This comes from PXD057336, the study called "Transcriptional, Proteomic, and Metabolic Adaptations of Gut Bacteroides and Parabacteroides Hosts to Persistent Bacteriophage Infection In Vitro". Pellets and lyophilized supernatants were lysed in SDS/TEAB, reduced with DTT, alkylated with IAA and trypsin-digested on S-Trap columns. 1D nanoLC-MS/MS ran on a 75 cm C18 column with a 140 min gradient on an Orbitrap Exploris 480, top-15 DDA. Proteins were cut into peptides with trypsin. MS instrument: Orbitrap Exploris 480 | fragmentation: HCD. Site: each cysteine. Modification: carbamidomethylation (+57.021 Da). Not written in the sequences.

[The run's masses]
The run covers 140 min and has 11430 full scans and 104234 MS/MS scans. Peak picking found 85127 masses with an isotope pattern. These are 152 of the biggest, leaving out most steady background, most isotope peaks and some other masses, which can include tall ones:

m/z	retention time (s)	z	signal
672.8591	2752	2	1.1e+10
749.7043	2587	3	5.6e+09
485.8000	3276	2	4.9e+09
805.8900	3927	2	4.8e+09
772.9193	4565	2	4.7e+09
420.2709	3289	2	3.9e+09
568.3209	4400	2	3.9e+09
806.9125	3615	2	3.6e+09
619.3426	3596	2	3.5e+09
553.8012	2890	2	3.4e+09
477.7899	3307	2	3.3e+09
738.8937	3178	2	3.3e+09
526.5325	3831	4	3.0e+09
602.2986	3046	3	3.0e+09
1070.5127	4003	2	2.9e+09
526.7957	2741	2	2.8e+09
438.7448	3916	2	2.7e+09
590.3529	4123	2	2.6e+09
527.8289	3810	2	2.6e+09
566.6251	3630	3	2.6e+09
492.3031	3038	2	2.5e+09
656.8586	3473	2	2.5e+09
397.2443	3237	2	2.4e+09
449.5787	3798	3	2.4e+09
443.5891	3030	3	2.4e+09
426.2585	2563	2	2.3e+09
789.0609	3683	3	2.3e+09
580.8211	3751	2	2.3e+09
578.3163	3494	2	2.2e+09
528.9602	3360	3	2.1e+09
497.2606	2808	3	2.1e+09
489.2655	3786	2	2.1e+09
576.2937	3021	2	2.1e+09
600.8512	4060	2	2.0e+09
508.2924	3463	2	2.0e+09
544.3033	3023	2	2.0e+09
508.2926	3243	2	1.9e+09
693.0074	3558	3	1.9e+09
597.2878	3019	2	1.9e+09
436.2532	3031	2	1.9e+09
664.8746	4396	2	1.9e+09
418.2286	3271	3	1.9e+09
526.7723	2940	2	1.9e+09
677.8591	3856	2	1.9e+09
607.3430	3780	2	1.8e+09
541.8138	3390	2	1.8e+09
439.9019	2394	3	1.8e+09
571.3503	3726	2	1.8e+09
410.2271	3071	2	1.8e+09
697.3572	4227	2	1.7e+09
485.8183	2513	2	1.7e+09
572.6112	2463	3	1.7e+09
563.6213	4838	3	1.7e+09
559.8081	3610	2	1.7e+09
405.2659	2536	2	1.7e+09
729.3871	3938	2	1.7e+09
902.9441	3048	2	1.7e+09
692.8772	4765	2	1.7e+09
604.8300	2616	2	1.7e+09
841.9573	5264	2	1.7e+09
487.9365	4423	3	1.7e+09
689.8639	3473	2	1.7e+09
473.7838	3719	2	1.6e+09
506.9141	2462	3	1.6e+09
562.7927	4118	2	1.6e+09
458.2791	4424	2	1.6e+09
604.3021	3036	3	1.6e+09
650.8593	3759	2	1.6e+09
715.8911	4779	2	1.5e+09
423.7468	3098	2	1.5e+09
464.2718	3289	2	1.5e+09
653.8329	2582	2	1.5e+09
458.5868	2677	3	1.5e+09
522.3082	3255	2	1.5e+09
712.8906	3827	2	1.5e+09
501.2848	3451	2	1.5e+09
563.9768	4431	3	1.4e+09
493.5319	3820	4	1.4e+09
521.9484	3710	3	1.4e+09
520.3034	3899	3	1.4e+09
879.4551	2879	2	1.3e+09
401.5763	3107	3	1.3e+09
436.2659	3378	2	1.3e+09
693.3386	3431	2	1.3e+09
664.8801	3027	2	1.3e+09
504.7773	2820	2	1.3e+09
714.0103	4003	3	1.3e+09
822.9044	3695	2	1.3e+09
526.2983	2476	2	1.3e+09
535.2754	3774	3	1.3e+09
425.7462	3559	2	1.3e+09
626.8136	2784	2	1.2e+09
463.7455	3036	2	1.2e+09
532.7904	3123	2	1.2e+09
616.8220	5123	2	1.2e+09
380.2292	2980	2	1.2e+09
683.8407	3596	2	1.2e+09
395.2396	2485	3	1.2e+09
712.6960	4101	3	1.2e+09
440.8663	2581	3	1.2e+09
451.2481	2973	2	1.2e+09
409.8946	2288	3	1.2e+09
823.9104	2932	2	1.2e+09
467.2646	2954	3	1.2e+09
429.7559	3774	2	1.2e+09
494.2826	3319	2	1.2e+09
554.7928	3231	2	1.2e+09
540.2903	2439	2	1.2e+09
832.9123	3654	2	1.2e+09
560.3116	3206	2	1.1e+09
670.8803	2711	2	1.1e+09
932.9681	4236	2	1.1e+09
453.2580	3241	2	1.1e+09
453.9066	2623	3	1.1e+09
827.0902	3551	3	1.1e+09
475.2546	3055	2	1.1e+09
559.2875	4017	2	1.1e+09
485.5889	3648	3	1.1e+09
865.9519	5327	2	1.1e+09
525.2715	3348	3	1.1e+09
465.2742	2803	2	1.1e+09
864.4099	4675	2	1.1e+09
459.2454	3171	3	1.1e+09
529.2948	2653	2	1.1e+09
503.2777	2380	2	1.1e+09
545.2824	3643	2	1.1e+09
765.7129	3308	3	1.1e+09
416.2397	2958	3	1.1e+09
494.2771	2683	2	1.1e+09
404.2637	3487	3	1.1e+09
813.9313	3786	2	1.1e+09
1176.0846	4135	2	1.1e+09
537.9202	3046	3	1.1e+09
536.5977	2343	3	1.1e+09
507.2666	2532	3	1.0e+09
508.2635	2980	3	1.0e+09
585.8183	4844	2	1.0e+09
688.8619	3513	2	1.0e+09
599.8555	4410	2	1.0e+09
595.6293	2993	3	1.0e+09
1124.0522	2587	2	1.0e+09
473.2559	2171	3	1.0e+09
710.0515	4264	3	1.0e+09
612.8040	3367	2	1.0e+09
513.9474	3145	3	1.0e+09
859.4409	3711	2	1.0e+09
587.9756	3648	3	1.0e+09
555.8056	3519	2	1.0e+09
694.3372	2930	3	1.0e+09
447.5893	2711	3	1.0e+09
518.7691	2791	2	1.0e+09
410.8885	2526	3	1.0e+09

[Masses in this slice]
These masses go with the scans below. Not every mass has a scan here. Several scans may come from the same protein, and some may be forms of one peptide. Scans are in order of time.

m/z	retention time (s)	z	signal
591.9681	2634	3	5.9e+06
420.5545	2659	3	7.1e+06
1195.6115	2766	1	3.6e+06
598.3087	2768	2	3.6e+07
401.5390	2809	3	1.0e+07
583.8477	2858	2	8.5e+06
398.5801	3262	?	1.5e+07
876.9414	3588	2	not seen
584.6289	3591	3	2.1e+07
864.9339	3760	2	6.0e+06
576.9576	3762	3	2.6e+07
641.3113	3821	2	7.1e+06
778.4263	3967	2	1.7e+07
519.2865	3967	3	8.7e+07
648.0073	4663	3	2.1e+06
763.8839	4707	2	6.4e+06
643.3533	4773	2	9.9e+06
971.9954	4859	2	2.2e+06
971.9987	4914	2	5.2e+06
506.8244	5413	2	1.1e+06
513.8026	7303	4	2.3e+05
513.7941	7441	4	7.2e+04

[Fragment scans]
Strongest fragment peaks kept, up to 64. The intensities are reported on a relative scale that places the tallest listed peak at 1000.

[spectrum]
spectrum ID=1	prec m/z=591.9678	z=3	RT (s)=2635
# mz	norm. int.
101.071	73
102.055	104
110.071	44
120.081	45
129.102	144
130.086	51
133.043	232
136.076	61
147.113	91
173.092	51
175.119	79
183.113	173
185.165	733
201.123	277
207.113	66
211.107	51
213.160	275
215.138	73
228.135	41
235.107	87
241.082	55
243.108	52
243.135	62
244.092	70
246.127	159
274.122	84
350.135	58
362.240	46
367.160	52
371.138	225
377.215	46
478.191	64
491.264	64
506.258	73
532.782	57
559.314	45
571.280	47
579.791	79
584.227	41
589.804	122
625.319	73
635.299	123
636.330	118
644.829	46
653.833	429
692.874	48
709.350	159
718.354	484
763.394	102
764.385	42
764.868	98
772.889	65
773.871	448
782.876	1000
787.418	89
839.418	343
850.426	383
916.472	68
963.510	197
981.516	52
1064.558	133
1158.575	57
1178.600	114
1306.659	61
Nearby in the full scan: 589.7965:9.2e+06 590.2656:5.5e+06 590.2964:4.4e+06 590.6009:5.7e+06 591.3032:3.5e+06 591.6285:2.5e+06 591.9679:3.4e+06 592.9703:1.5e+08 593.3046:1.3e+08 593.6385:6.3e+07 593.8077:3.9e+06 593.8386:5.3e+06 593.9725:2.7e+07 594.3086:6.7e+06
Assignment: TLSSSFTSLSTRETTR
Match probability: 0.80
Also possible: other (0.20)
Source protein: Uncharacterized protein (DW712_07100, A0A414LGP5, Bacteroides intestinalis), if the peptide is right
Matched peaks:
  175.119 y1
  377.215 y3
  506.258 y4
  763.394 y6
  850.426 y7
  963.510 y8
  215.138 b2
  102.055 Imm-E
  120.081 Imm-F

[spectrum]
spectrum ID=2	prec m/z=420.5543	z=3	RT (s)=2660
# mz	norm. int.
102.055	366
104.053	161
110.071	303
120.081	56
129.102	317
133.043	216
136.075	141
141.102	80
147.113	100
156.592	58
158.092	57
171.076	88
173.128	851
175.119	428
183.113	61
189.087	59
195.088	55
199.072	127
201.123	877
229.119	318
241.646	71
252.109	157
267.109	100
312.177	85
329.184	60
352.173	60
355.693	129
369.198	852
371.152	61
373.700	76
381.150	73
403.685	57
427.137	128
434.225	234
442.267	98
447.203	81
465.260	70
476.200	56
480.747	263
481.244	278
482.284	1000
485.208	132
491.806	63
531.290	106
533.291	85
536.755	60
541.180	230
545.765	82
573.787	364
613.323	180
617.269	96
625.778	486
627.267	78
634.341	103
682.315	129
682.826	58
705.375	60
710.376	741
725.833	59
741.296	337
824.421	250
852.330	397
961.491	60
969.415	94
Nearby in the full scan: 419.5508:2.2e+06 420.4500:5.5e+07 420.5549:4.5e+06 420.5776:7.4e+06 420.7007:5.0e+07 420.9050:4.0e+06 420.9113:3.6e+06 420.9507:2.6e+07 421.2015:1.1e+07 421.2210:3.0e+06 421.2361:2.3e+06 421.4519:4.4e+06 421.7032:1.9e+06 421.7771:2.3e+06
Assignment: none found
Part of the spectrum fits: VESLCEHNPMLGHR (4+, m/z 420.45): y1 175.119, b2 229.119, y2 312.177, y3 369.198, y4 482.284, y5 613.323, y6 710.376, y7 824.421, b8 969.415

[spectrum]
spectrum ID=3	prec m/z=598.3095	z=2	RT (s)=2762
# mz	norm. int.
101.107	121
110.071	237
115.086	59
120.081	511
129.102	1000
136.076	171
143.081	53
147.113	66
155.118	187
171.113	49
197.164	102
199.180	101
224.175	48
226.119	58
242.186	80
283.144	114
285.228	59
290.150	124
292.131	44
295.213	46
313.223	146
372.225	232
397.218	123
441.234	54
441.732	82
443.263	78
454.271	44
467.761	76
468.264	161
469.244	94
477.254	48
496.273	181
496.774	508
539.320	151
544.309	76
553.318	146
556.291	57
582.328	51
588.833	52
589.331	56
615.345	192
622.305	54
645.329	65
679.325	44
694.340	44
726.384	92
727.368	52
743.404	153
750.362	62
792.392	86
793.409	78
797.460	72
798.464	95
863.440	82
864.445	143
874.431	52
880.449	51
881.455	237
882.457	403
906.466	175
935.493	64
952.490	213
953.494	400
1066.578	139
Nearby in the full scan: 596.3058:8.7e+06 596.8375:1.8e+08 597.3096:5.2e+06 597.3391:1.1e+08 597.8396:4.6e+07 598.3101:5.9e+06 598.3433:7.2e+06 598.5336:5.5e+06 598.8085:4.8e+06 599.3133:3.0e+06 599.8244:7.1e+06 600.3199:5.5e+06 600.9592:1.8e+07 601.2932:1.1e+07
Assignment: AAFYQATAPQK
Match probability: 0.99
Source protein: Choloylglycine hydrolase (cbh_2, A0A6N2UAK8, Bacteroides intestinalis)
Matched peaks:
  147.113 y1
  372.225 y3
  443.263 y4
  544.309 y5
  615.345 y6
  743.404 y7
  906.466 y8
  143.081 b2
  290.150 b3
  129.102 y1-H2O
  726.384 y7-NH3
  115.086 a2
  101.107 Imm-K
  120.081 Imm-F
  136.076 Imm-Y
Probably mixed in: KIAPEVSAHGIA (2+, m/z 596.84): b2 242.186, b3 313.223, y4 397.218, b5 539.320, y9 880.449

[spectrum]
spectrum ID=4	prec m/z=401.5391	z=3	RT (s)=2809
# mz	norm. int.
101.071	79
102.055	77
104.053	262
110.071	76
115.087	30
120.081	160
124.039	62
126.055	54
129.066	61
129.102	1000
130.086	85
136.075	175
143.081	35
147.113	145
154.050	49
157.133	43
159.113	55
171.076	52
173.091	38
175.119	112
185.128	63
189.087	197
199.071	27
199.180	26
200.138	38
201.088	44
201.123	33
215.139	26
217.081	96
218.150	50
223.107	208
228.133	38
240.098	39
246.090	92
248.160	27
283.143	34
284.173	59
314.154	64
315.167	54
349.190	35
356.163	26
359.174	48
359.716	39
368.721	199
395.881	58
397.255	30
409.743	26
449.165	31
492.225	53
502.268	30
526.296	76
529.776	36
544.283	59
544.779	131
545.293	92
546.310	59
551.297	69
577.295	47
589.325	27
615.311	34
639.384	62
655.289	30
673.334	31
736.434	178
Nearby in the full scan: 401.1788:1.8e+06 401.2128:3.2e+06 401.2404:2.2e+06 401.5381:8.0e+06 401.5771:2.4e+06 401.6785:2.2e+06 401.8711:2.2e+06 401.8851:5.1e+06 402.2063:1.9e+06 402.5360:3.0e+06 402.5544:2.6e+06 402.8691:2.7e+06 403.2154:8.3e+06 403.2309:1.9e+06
Assignment: SESYPLEIHK
Match probability: 0.99
Source protein: Glutamate racemase (murI, A0A415N7N0, Bacteroides intestinalis)
Matched peaks:
  147.113 y1
  284.173 y2
  397.255 y3
  526.296 y4
  639.384 y5
  736.434 y6
  368.721 y6++
  217.081 b2
  129.102 y1-H2O
  130.086 y1-NH3
  359.716 y6-H2O++
  199.071 b2-H2O
  449.165 b4-H2O
  189.087 a2
  102.055 Imm-E
  110.071 Imm-H
  136.075 Imm-Y

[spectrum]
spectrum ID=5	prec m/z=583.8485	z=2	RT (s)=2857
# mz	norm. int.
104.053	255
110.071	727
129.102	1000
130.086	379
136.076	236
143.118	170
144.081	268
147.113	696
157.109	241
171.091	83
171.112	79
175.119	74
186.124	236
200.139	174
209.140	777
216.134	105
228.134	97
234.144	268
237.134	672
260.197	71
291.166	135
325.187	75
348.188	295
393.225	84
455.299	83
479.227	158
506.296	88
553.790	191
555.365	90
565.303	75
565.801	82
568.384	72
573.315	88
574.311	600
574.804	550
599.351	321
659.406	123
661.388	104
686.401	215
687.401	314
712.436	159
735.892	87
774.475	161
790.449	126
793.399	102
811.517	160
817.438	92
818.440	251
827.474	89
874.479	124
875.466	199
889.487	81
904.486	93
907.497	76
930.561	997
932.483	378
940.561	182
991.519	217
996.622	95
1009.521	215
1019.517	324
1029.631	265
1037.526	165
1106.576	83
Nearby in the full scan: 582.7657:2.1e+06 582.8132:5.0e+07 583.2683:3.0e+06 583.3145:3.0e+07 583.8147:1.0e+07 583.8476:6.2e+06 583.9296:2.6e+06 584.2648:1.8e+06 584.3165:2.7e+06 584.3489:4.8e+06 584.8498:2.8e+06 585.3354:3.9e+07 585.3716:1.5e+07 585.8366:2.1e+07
Assignment: HVGVLATAGTIK
Match probability: 0.99
Source protein: Glutamate racemase (murI, A0A415N7N0, Bacteroides intestinalis)
Matched peaks:
  147.113 y1
  260.197 y2
  661.388 y7
  774.475 y8
  930.561 y10
  1029.631 y11
  237.134 b2
  393.225 b4
  907.497 b10
  129.102 y1-H2O
  130.086 y1-NH3
  889.487 b10-H2O
  209.140 a2
  110.071 Imm-H
Probably mixed in: RPFTAIMGGSK (2+, m/z 582.81): y2 234.144, y3 291.166, y4 348.188, y5 479.227, b5 573.315, b6 686.401, b7 817.438

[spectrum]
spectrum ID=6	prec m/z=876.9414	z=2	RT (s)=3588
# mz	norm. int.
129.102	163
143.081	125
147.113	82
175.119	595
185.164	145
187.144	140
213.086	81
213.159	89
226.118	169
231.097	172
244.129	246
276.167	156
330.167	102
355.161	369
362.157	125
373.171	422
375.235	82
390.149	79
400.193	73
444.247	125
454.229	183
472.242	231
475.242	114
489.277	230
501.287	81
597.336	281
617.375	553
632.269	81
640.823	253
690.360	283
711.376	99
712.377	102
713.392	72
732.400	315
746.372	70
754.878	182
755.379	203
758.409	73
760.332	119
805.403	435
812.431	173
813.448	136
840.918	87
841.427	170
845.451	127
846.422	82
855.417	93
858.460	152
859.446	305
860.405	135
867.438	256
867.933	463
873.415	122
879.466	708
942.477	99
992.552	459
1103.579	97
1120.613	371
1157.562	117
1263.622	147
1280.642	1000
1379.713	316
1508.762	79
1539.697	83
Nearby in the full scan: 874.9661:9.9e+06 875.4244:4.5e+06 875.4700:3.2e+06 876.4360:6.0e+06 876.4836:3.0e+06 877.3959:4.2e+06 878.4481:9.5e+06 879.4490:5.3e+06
Assignment: AATEVCQLFDKNVTR selected as M+1
Match probability: 0.99
Source protein: Glutamine synthetase (glnA_2, A0A6N2WSI1, Bacteroides intestinalis)
Matched peaks:
  175.119 y1
  276.167 y2
  375.235 y3
  489.277 y4
  617.375 y5
  732.400 y6
  879.466 y7
  992.552 y8
  1120.613 y9
  1280.642 y10
  640.823 y10++
  1379.713 y11
  690.360 y11++
  1508.762 y12
  754.878 y12++
  805.403 y13++
  840.918 y14++
  143.081 b2
  244.129 b3
  373.171 b4
  472.242 b5
  632.269 b6
  760.332 b7
  873.415 b8
  1103.579 y9-NH3
  746.372 y12-NH3++
  226.118 b3-H2O
  355.161 b4-H2O
  454.229 b5-H2O
  444.247 a5
  867.438 p-H2O++
  867.933 p-NH3++
  213.086 internal-TE-H2O
  231.097 internal-TE
  330.167 internal-TEV
  755.379 y12++ isotope
  841.427 y14++ isotope

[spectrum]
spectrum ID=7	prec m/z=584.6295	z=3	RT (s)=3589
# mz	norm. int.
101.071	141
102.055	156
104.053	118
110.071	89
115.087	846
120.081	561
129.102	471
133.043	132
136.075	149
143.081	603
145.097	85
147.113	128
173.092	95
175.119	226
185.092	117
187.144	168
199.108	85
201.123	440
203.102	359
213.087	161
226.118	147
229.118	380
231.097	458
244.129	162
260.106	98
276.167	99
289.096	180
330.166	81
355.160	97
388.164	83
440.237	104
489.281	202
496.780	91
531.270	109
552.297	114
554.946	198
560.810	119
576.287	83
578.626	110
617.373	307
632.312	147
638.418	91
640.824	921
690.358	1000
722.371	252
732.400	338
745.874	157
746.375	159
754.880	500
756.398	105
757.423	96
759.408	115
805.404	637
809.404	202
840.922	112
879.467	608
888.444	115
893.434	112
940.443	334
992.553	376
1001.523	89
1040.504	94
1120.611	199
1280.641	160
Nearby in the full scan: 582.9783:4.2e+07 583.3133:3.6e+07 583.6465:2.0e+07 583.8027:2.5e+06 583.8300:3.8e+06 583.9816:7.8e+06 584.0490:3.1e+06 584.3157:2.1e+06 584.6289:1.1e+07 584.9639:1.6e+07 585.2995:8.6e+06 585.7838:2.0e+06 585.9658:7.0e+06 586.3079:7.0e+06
Assignment: AATEVCQLFDKNVTR
Match probability: 0.99
Source protein: Glutamine synthetase (glnA_2, A0A6N2WSI1, Bacteroides intestinalis)
Matched peaks:
  175.119 y1
  276.167 y2
  489.281 y4
  617.373 y5
  732.400 y6
  879.467 y7
  440.237 y7++
  992.553 y8
  496.780 y8++
  1120.611 y9
  560.810 y9++
  1280.641 y10
  640.824 y10++
  690.358 y11++
  754.880 y12++
  805.404 y13++
  840.922 y14++
  143.081 b2
  244.129 b3
  552.297 y9-NH3++
  745.874 y12-H2O++
  226.118 b3-H2O
  355.160 b4-H2O
  115.087 a2
  578.626 p-H2O+++
  145.097 internal-AT-CO
  173.092 internal-AT
  201.123 internal-VT
  203.102 internal-TE-CO
  213.087 internal-TE-H2O
  229.118 internal-EV
  231.097 internal-TE
  260.106 internal-VC
  289.096 internal-CQ
  330.166 internal-TEV
  388.164 internal-VCQ
  101.071 Imm-Q
  102.055 Imm-E
  120.081 Imm-F
  133.043 Imm-C(cam)
  746.375 y12-H2O++ isotope

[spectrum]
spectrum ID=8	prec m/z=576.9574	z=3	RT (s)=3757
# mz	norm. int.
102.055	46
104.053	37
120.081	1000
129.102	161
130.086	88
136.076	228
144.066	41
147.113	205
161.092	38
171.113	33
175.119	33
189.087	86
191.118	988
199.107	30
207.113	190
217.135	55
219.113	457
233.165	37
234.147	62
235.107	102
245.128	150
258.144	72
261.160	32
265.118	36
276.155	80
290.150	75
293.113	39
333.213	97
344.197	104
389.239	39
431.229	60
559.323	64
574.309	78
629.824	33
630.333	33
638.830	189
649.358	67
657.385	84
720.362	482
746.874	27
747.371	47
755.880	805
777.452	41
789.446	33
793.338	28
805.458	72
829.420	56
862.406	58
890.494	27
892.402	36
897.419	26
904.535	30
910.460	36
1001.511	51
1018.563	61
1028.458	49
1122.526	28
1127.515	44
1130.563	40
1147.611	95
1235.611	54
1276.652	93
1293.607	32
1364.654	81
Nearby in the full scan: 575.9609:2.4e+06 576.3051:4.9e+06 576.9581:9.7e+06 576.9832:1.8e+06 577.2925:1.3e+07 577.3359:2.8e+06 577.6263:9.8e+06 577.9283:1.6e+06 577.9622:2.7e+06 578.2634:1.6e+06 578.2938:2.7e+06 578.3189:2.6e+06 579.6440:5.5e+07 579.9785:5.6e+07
Assignment: AFAYEENVRPYLEK
Match probability: 0.99
Source protein: Glutamine synthetase (glnA_2, A0A6N2WSI1, Bacteroides intestinalis)
Matched peaks:
  147.113 y1
  276.155 y2
  389.239 y3
  649.358 y5
  805.458 y6
  1018.563 y8
  1147.611 y9
  574.309 y9++
  1276.652 y10
  638.830 y10++
  720.362 y11++
  755.880 y12++
  829.420 y13++
  219.113 b2
  290.150 b3
  129.102 y1-H2O
  130.086 y1-NH3
  258.144 y2-H2O
  629.824 y10-H2O++
  746.874 y12-H2O++
  747.371 y12-NH3++
  191.118 a2
  207.113 internal-AY-CO
  235.107 internal-AY
  265.118 internal-YE-CO
  293.113 internal-YE
  102.055 Imm-E
  120.081 Imm-F
  136.076 Imm-Y

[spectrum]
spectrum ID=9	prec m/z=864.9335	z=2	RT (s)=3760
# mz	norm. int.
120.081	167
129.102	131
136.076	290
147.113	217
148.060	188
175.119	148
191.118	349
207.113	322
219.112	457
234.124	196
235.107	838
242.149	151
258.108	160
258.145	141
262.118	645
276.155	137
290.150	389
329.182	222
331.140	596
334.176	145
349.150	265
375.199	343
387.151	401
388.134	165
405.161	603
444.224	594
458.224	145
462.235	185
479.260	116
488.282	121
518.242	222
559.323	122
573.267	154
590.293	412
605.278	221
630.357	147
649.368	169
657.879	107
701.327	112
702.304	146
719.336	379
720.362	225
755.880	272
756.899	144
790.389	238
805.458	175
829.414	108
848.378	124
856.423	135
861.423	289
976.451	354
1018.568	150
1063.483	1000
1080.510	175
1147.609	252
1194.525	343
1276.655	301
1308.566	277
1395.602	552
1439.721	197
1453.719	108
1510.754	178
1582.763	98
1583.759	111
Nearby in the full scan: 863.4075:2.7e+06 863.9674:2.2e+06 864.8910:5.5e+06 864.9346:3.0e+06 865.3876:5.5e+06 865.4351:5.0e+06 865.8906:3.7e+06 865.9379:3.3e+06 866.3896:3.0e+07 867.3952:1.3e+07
Same neutral mass as scan 8, at another charge and at about the same time. Recurring here: that scan's y2, y6, y8, y9, y10, y11++, y12++ and y13++.
Assignment: AFAYEENVRPYLEK
Match probability: 0.99
Source protein: Glutamine synthetase (glnA_2, A0A6N2WSI1, Bacteroides intestinalis)
Matched peaks:
  147.113 y1
  276.155 y2
  805.458 y6
  1018.568 y8
  1147.609 y9
  1276.655 y10
  1439.721 y11
  720.362 y11++
  1510.754 y12
  755.880 y12++
  829.414 y13++
  219.112 b2
  290.150 b3
  1080.510 b9
  1453.719 b12
  1582.763 b13
  129.102 y1-H2O
  258.145 y2-H2O
  1063.483 b9-NH3
  191.118 a2
  856.423 p-NH3++
  120.081 Imm-F
  136.076 Imm-Y
  1583.759 b13 isotope
Probably mixed in: YAVSNMSDACAAIAER (2+, m/z 864.89): y1 175.119, b2 235.107, b3 334.176, y3 375.199, y4 488.282, y5 559.323, y6 630.357, y7 790.389, y8 861.423, y9 976.451, y11 1194.525, y12 1308.566, y13 1395.602

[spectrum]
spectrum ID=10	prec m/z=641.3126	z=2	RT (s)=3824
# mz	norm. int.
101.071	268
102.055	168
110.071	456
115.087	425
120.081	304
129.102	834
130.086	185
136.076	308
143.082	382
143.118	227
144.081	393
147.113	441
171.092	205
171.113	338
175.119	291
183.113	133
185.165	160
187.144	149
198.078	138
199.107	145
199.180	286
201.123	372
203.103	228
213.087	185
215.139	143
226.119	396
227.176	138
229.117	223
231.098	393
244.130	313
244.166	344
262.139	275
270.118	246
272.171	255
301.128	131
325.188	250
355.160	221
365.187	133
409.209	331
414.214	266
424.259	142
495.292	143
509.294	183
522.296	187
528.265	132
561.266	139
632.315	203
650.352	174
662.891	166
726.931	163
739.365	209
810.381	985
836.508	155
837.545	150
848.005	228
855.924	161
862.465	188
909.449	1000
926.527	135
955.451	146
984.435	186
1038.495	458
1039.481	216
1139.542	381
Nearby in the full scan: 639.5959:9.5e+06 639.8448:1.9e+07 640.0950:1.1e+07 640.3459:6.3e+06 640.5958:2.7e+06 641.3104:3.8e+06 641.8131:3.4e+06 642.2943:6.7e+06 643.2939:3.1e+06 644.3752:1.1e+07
Relative to scan 7, this peptide measures about 470.26 Da lighter. The peaks in common include scan 7's b2 and b3. Shifted by that mass: scan 7's y5 to 147.113 (y1 here), y6 to 262.139 (y2 here), y7 to 409.209 (y3 here), y8 to 522.296 (y4 here), y9 to 650.352 (y5 here).
Assignment: AATEVCQLFDK
Match probability: 0.99
Source protein: Glutamine synthetase (glnA_2, A0A6N2WSI1, Bacteroides intestinalis)
Matched peaks:
  147.113 y1
  262.139 y2
  409.209 y3
  522.296 y4
  650.352 y5
  810.381 y6
  909.449 y7
  1038.495 y8
  1139.542 y9
  143.082 b2
  244.130 b3
  129.102 y1-H2O
  130.086 y1-NH3
  561.266 y9-H2O++
  226.119 b3-H2O
  355.160 b4-H2O
  115.087 a2
  101.071 Imm-Q
  102.055 Imm-E
  120.081 Imm-F

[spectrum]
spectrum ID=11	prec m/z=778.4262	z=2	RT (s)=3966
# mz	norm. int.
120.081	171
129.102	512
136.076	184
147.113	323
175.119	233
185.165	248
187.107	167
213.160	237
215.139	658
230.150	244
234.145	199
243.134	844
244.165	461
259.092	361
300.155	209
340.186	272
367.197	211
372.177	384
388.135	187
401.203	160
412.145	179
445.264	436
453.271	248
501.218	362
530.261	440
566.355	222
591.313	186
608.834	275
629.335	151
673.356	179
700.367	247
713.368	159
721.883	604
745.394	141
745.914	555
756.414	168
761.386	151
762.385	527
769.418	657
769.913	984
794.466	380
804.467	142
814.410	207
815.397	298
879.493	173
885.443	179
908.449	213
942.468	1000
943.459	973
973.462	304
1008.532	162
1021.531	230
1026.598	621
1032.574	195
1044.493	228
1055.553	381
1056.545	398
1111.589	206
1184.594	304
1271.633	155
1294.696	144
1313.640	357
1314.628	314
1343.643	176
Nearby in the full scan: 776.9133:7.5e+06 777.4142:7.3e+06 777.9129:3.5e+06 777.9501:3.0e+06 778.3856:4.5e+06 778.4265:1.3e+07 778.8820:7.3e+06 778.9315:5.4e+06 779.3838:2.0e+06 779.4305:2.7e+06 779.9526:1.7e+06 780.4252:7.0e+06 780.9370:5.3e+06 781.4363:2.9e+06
Assignment: IPEILLDTTDRNR
Match probability: 0.99
Source protein: Glutamine synthetase (glnA_2, A0A6N2WSI1, Bacteroides intestinalis)
Matched peaks:
  175.119 y1
  445.264 y3
  762.385 y6
  608.834 y10++
  673.356 y11++
  721.883 y12++
  340.186 b3
  453.271 b4
  566.355 b5
  794.466 b7
  1111.589 b10
  973.462 y8-NH3
  713.368 y12-NH3++
  769.418 p-H2O++
  769.913 p-NH3++
Probably mixed in: IEEELGANAVYGYK (2+, m/z 778.38): y1 147.113, b2 243.134, y3 367.197, b3 372.177, b4 501.218, y4 530.261, y6 700.367, y7 814.410, y8 885.443, y9 942.468, y10 1055.553, y11 1184.594, y12 1313.640

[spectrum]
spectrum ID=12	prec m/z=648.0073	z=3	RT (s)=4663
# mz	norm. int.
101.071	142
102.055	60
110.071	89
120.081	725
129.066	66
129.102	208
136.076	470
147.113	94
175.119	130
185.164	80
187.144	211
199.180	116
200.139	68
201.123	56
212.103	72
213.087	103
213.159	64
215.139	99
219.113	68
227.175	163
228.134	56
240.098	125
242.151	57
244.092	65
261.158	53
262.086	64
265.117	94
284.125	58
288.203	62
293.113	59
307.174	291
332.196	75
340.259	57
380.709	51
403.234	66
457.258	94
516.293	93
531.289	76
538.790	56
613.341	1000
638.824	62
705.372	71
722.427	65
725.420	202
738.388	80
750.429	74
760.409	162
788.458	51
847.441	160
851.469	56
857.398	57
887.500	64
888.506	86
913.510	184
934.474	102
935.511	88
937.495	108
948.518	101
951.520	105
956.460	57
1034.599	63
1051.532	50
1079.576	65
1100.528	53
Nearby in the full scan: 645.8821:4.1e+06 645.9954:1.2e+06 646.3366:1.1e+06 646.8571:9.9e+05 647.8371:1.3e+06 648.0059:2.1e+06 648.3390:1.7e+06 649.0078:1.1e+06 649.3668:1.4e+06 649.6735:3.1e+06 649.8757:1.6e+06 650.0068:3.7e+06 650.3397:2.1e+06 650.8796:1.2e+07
Assignment: LLIQQEPDASSFPNGGIR
Match probability: 0.99
Source protein: Glutamine synthetase (glnA_2, A0A6N2WSI1, Bacteroides intestinalis)
Matched peaks:
  175.119 y1
  288.203 y2
  516.293 y5
  613.341 y6
  307.174 y6++
  760.409 y7
  380.709 y7++
  847.441 y8
  934.474 y9
  227.175 b2
  340.259 b3
  725.420 b6
  937.495 b8
  199.180 a2
  212.103 internal-PN
  213.087 internal-PD
  228.134 internal-GGI
  242.151 internal-IQ
  284.125 internal-PDA
  101.071 Imm-Q
  102.055 Imm-E
  120.081 Imm-F

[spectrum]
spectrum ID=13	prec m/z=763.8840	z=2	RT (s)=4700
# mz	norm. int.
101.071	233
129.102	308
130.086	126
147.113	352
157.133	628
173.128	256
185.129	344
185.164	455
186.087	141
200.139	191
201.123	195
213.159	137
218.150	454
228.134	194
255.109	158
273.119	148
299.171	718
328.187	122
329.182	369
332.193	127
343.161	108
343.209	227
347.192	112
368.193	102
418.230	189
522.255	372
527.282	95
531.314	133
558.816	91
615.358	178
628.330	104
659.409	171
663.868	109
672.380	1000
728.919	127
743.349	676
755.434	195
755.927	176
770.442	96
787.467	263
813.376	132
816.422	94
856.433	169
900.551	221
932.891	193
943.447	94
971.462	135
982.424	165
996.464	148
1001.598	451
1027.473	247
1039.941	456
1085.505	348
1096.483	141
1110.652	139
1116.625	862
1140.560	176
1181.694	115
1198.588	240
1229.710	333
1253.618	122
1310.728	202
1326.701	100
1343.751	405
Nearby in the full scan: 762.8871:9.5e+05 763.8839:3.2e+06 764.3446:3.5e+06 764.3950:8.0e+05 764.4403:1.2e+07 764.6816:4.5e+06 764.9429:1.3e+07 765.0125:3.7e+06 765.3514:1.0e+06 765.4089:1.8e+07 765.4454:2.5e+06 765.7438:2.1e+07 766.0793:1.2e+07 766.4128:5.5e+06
Assignment: SIQINDLPGMDPAR
Match probability: 0.99
Source protein: Glutamate racemase (murI, A0A415N7N0, Bacteroides intestinalis)
Matched peaks:
  343.209 y3
  743.349 y7
  856.433 y8
  971.462 y9
  1085.505 y10
  1198.588 y11
  201.123 b2
  329.182 b3
  173.128 a2
  101.071 Imm-Q
Probably mixed in: AINLDTIQKLAEAK (2+, m/z 764.44): y1 147.113, b2 185.129, y2 218.150, b3 299.171, y3 347.192, y4 418.230, b5 527.282, y5 531.314, b6 628.330, y6 659.409, y7 787.467, y8 900.551, y9 1001.598, b10 1110.652, y10 1116.625, b11 1181.694, y11 1229.710, b12 1310.728, y12 1343.751

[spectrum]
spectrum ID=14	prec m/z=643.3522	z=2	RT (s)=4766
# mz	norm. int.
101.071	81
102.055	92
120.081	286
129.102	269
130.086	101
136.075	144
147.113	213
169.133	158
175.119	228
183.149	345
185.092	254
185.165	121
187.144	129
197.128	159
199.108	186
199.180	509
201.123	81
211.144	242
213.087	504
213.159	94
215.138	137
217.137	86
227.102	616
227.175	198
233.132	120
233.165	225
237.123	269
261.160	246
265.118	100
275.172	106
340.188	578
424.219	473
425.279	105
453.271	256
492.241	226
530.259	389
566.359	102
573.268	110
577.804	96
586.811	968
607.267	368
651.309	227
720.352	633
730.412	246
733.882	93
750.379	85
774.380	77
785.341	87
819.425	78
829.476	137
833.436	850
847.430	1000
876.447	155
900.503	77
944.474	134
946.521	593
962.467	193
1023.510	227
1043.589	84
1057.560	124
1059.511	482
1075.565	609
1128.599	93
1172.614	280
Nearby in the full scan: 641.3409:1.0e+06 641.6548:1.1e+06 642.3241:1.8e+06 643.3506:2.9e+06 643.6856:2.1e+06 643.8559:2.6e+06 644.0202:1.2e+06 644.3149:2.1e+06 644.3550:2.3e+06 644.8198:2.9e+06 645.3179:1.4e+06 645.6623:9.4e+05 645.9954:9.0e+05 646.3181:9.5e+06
Relative to scan 11, this peptide measures about 270.15 Da lighter. Recurring here: scan 11's b3, b4, b5 and y1. Shifted by that mass, divided by the ion's charge: that scan's y6 to 492.241 (y4 here), y12++ to 586.811 (y10++ here).
Assignment: IPEILLDTTDR
Match probability: 0.99
Source protein: Glutamine synthetase (glnA_2, A0A6N2WSI1, Bacteroides intestinalis)
Matched peaks:
  175.119 y1
  492.241 y4
  607.267 y5
  720.352 y6
  833.436 y7
  946.521 y8
  1075.565 y9
  1172.614 y10
  586.811 y10++
  211.144 b2
  340.188 b3
  453.271 b4
  566.359 b5
  1057.560 y9-H2O
  577.804 y10-H2O++
  183.149 a2
  425.279 a4
  102.055 Imm-E

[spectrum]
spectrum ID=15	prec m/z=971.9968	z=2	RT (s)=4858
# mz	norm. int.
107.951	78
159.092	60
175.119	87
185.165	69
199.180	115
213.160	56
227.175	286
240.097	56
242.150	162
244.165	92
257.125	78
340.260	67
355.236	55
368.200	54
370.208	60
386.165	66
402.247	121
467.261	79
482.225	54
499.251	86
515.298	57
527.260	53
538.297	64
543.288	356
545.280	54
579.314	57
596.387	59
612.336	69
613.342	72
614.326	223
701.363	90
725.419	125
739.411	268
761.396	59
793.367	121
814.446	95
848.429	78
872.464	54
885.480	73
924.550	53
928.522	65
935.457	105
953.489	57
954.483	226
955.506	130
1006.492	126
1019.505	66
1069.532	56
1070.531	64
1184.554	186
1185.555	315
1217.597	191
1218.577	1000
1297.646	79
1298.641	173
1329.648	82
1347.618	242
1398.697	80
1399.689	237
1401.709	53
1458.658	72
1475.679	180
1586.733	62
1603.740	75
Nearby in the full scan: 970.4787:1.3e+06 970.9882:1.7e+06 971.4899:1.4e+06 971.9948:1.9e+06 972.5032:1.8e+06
Relative to scan 12, this peptide measures about 0.98 Da heavier. Shared peaks include that scan's b2, b3, b6 and y1. Shifted by that mass: scan 12's y6 to 614.326, y7 to 761.396, y8 to 848.429, y9 to 935.457.
Assignment: LLIQQEPDASSFPN[+0.9840]GGIR
Match probability: 0.98
Source protein: Glutamine synthetase (glnA_2, A0A6N2WSI1, Bacteroides intestinalis)
Matched peaks:
  175.119 y1
  402.247 y4
  614.326 y6
  761.396 y7
  848.429 y8
  935.457 y9
  1006.492 y10
  1218.577 y12
  1347.618 y13
  1475.679 y14
  1603.740 y15
  227.175 b2
  340.260 b3
  725.419 b6
  1458.658 y14-NH3
  793.367 y15-H2O++
  199.180 a2
  242.150 internal-IQ
  257.125 internal-QQ
  355.236 internal-LIQ
  370.208 internal-IQQ
  386.165 internal-QQE
  499.251 internal-IQQE

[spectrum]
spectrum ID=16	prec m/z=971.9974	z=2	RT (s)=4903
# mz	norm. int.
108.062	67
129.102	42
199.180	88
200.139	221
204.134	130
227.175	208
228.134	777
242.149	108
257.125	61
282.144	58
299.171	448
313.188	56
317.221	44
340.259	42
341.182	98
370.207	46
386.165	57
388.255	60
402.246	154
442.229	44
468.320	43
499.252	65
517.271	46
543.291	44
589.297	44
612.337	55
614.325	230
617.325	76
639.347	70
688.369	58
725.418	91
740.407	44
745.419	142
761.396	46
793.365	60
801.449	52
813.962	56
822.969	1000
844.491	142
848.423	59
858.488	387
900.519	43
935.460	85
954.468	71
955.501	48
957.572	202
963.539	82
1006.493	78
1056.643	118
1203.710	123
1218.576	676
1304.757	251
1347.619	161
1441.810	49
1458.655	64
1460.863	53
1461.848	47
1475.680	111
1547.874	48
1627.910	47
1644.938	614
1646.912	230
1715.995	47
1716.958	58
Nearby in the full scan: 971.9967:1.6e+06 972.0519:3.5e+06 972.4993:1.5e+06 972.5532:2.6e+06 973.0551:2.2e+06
Same precursor as scan 15. The peaks in common include scan 15's y6, y7, y8, y9, y10, y12, y13 and y14.
Assignment: LLIQQEPDASSFPN[+0.9840]GGIR
Match probability: 0.99
Source protein: Glutamine synthetase (glnA_2, A0A6N2WSI1, Bacteroides intestinalis)
Matched peaks:
  402.246 y4
  517.271 y5
  614.325 y6
  761.396 y7
  848.423 y8
  935.460 y9
  1006.493 y10
  1218.576 y12
  1347.619 y13
  1475.680 y14
  227.175 b2
  340.259 b3
  468.320 b4
  725.418 b6
  1458.655 y14-NH3
  793.365 y15-H2O++
  199.180 a2
  228.134 internal-GGI
  370.207 internal-IQQ
  386.165 internal-QQE
  499.252 internal-IQQE

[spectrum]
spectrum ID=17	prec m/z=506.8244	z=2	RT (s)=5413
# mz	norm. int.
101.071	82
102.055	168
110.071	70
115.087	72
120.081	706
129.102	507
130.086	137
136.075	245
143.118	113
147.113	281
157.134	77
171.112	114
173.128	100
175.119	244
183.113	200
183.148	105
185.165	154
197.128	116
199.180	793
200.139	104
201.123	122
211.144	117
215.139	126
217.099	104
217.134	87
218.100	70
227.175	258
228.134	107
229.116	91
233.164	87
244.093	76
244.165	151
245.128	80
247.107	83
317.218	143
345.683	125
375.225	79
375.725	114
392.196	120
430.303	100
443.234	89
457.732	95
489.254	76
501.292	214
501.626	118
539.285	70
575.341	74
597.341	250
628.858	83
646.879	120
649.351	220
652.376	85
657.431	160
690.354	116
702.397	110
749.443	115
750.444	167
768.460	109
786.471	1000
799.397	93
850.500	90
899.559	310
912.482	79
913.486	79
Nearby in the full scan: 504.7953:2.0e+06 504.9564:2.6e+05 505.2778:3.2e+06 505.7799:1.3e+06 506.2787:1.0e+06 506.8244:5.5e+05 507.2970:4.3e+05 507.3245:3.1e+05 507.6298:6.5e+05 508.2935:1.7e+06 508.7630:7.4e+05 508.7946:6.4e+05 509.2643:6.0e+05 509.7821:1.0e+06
Assignment: LLENLLGLK
Match probability: 0.99
Source protein: Glutamine synthetase (glnA_2, A0A6N2WSI1, Bacteroides intestinalis)
Matched peaks:
  147.113 y1
  317.218 y3
  430.303 y4
  657.431 y6
  786.471 y7
  899.559 y8
  227.175 b2
  129.102 y1-H2O
  130.086 y1-NH3
  768.460 y7-H2O
  199.180 a2
  102.055 Imm-E

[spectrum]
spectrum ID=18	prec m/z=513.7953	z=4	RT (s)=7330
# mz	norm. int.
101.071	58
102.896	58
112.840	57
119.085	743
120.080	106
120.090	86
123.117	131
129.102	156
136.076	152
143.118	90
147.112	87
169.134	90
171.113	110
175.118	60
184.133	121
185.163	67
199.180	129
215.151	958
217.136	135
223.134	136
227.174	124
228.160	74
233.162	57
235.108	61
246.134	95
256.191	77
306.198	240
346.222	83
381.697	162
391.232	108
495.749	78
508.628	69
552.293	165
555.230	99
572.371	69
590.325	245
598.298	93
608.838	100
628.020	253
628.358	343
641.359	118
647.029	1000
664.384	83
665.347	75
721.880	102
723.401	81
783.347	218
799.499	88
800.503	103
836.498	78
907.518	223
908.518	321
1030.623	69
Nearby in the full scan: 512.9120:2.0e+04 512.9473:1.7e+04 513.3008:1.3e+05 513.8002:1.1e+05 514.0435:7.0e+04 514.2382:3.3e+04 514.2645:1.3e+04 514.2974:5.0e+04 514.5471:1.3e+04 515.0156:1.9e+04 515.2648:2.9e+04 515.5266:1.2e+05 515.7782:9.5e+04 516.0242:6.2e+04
Relative to scan 11, this peptide measures about 496.31 Da heavier. Shared peaks include scan 11's y1, y10++ and y12++. Moved by the same mass: scan 11's b3 to 836.498 (b8 here).
Assignment: LGIGRIPEILLDTTDRNR
Match probability: 0.99
Source protein: Glutamine synthetase (glnA_2, A0A6N2WSI1, Bacteroides intestinalis)
Matched peaks:
  175.118 y1
  223.134 y3++
  381.697 y6++
  495.749 y8++
  552.293 y9++
  608.838 y10++
  721.880 y12++
  590.325 y15+++
  628.020 y16+++
  647.029 y17+++
  171.113 b2
  836.498 b8
  143.118 a2
  628.358 y16+++ isotope

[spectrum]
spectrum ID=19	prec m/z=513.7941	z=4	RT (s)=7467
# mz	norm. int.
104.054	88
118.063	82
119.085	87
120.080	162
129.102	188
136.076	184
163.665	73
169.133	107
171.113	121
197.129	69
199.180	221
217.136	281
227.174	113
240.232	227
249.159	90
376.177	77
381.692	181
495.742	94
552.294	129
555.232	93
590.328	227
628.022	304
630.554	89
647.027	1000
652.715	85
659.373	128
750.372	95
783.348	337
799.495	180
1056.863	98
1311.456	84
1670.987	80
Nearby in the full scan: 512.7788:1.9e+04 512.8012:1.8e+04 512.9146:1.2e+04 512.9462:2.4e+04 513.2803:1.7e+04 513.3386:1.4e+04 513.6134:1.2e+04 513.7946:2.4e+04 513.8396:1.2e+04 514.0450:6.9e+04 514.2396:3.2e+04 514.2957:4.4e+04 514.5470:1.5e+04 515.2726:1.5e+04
The same precursor as scan 18, but 2 min later. Shared peaks include scan 18's b2, y6++, y8++, y9++, y15+++, y16+++ and y17+++.
Assignment: LGIGRIPEILLDTTDRNR
Match probability: 0.90
Source protein: Glutamine synthetase (glnA_2, A0A6N2WSI1, Bacteroides intestinalis)
Matched peaks:
  381.692 y6++
  495.742 y8++
  552.294 y9++
  590.328 y15+++
  628.022 y16+++
  647.027 y17+++
  171.113 b2
  249.159 b5++

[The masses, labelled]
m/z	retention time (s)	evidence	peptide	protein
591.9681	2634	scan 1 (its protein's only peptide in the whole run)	TLSSSFTSLSTRETTR (uncertain)	Uncharacterized protein (A0A414LGP5), if the peptide is right (rests on one peptide)
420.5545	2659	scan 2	unknown	-
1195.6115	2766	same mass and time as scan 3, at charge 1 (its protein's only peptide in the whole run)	AAFYQATAPQK	Choloylglycine hydrolase (A0A6N2UAK8) (rests on one peptide)
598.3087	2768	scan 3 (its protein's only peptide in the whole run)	AAFYQATAPQK	Choloylglycine hydrolase (A0A6N2UAK8) (rests on one peptide)
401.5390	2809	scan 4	SESYPLEIHK	murI
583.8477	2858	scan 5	HVGVLATAGTIK	murI
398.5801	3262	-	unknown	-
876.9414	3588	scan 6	AATEVCQLFDKNVTR selected as M+1	Glutamine synthetase (A0A6N2WSI1)
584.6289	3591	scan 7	AATEVCQLFDKNVTR	Glutamine synthetase (A0A6N2WSI1)
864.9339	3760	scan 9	AFAYEENVRPYLEK	Glutamine synthetase (A0A6N2WSI1)
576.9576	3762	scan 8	AFAYEENVRPYLEK	Glutamine synthetase (A0A6N2WSI1)
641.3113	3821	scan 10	AATEVCQLFDK	Glutamine synthetase (A0A6N2WSI1)
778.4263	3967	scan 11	IPEILLDTTDRNR	Glutamine synthetase (A0A6N2WSI1)
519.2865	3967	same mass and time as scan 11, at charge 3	IPEILLDTTDRNR	Glutamine synthetase (A0A6N2WSI1)
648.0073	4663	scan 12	LLIQQEPDASSFPNGGIR	Glutamine synthetase (A0A6N2WSI1)
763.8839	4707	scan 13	SIQINDLPGMDPAR	murI
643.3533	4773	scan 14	IPEILLDTTDR	Glutamine synthetase (A0A6N2WSI1)
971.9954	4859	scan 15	LLIQQEPDASSFPN[+0.9840]GGIR	Glutamine synthetase (A0A6N2WSI1)
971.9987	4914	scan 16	LLIQQEPDASSFPN[+0.9840]GGIR	Glutamine synthetase (A0A6N2WSI1)
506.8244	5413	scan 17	LLENLLGLK	Glutamine synthetase (A0A6N2WSI1)
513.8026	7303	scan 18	LGIGRIPEILLDTTDRNR	Glutamine synthetase (A0A6N2WSI1)
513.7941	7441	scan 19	LGIGRIPEILLDTTDRNR	Glutamine synthetase (A0A6N2WSI1)

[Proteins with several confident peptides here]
- Scans 4, 5 and 13: 3 peptides of Glutamate racemase (murI, A0A415N7N0, Bacteroides intestinalis). These scans cover residues 89-102 and 123-144 of its 279 residues.
- Scans 6, 7, 8, 9, 10, 11, 12, 14, 15, 16, 17, 18 and 19: 8 peptides of Glutamine synthetase (glnA_2, A0A6N2WSI1, Bacteroides intestinalis). These scans cover residues 122-139, 193-207, 443-460, 626-634 and 687-700 of its 729 residues.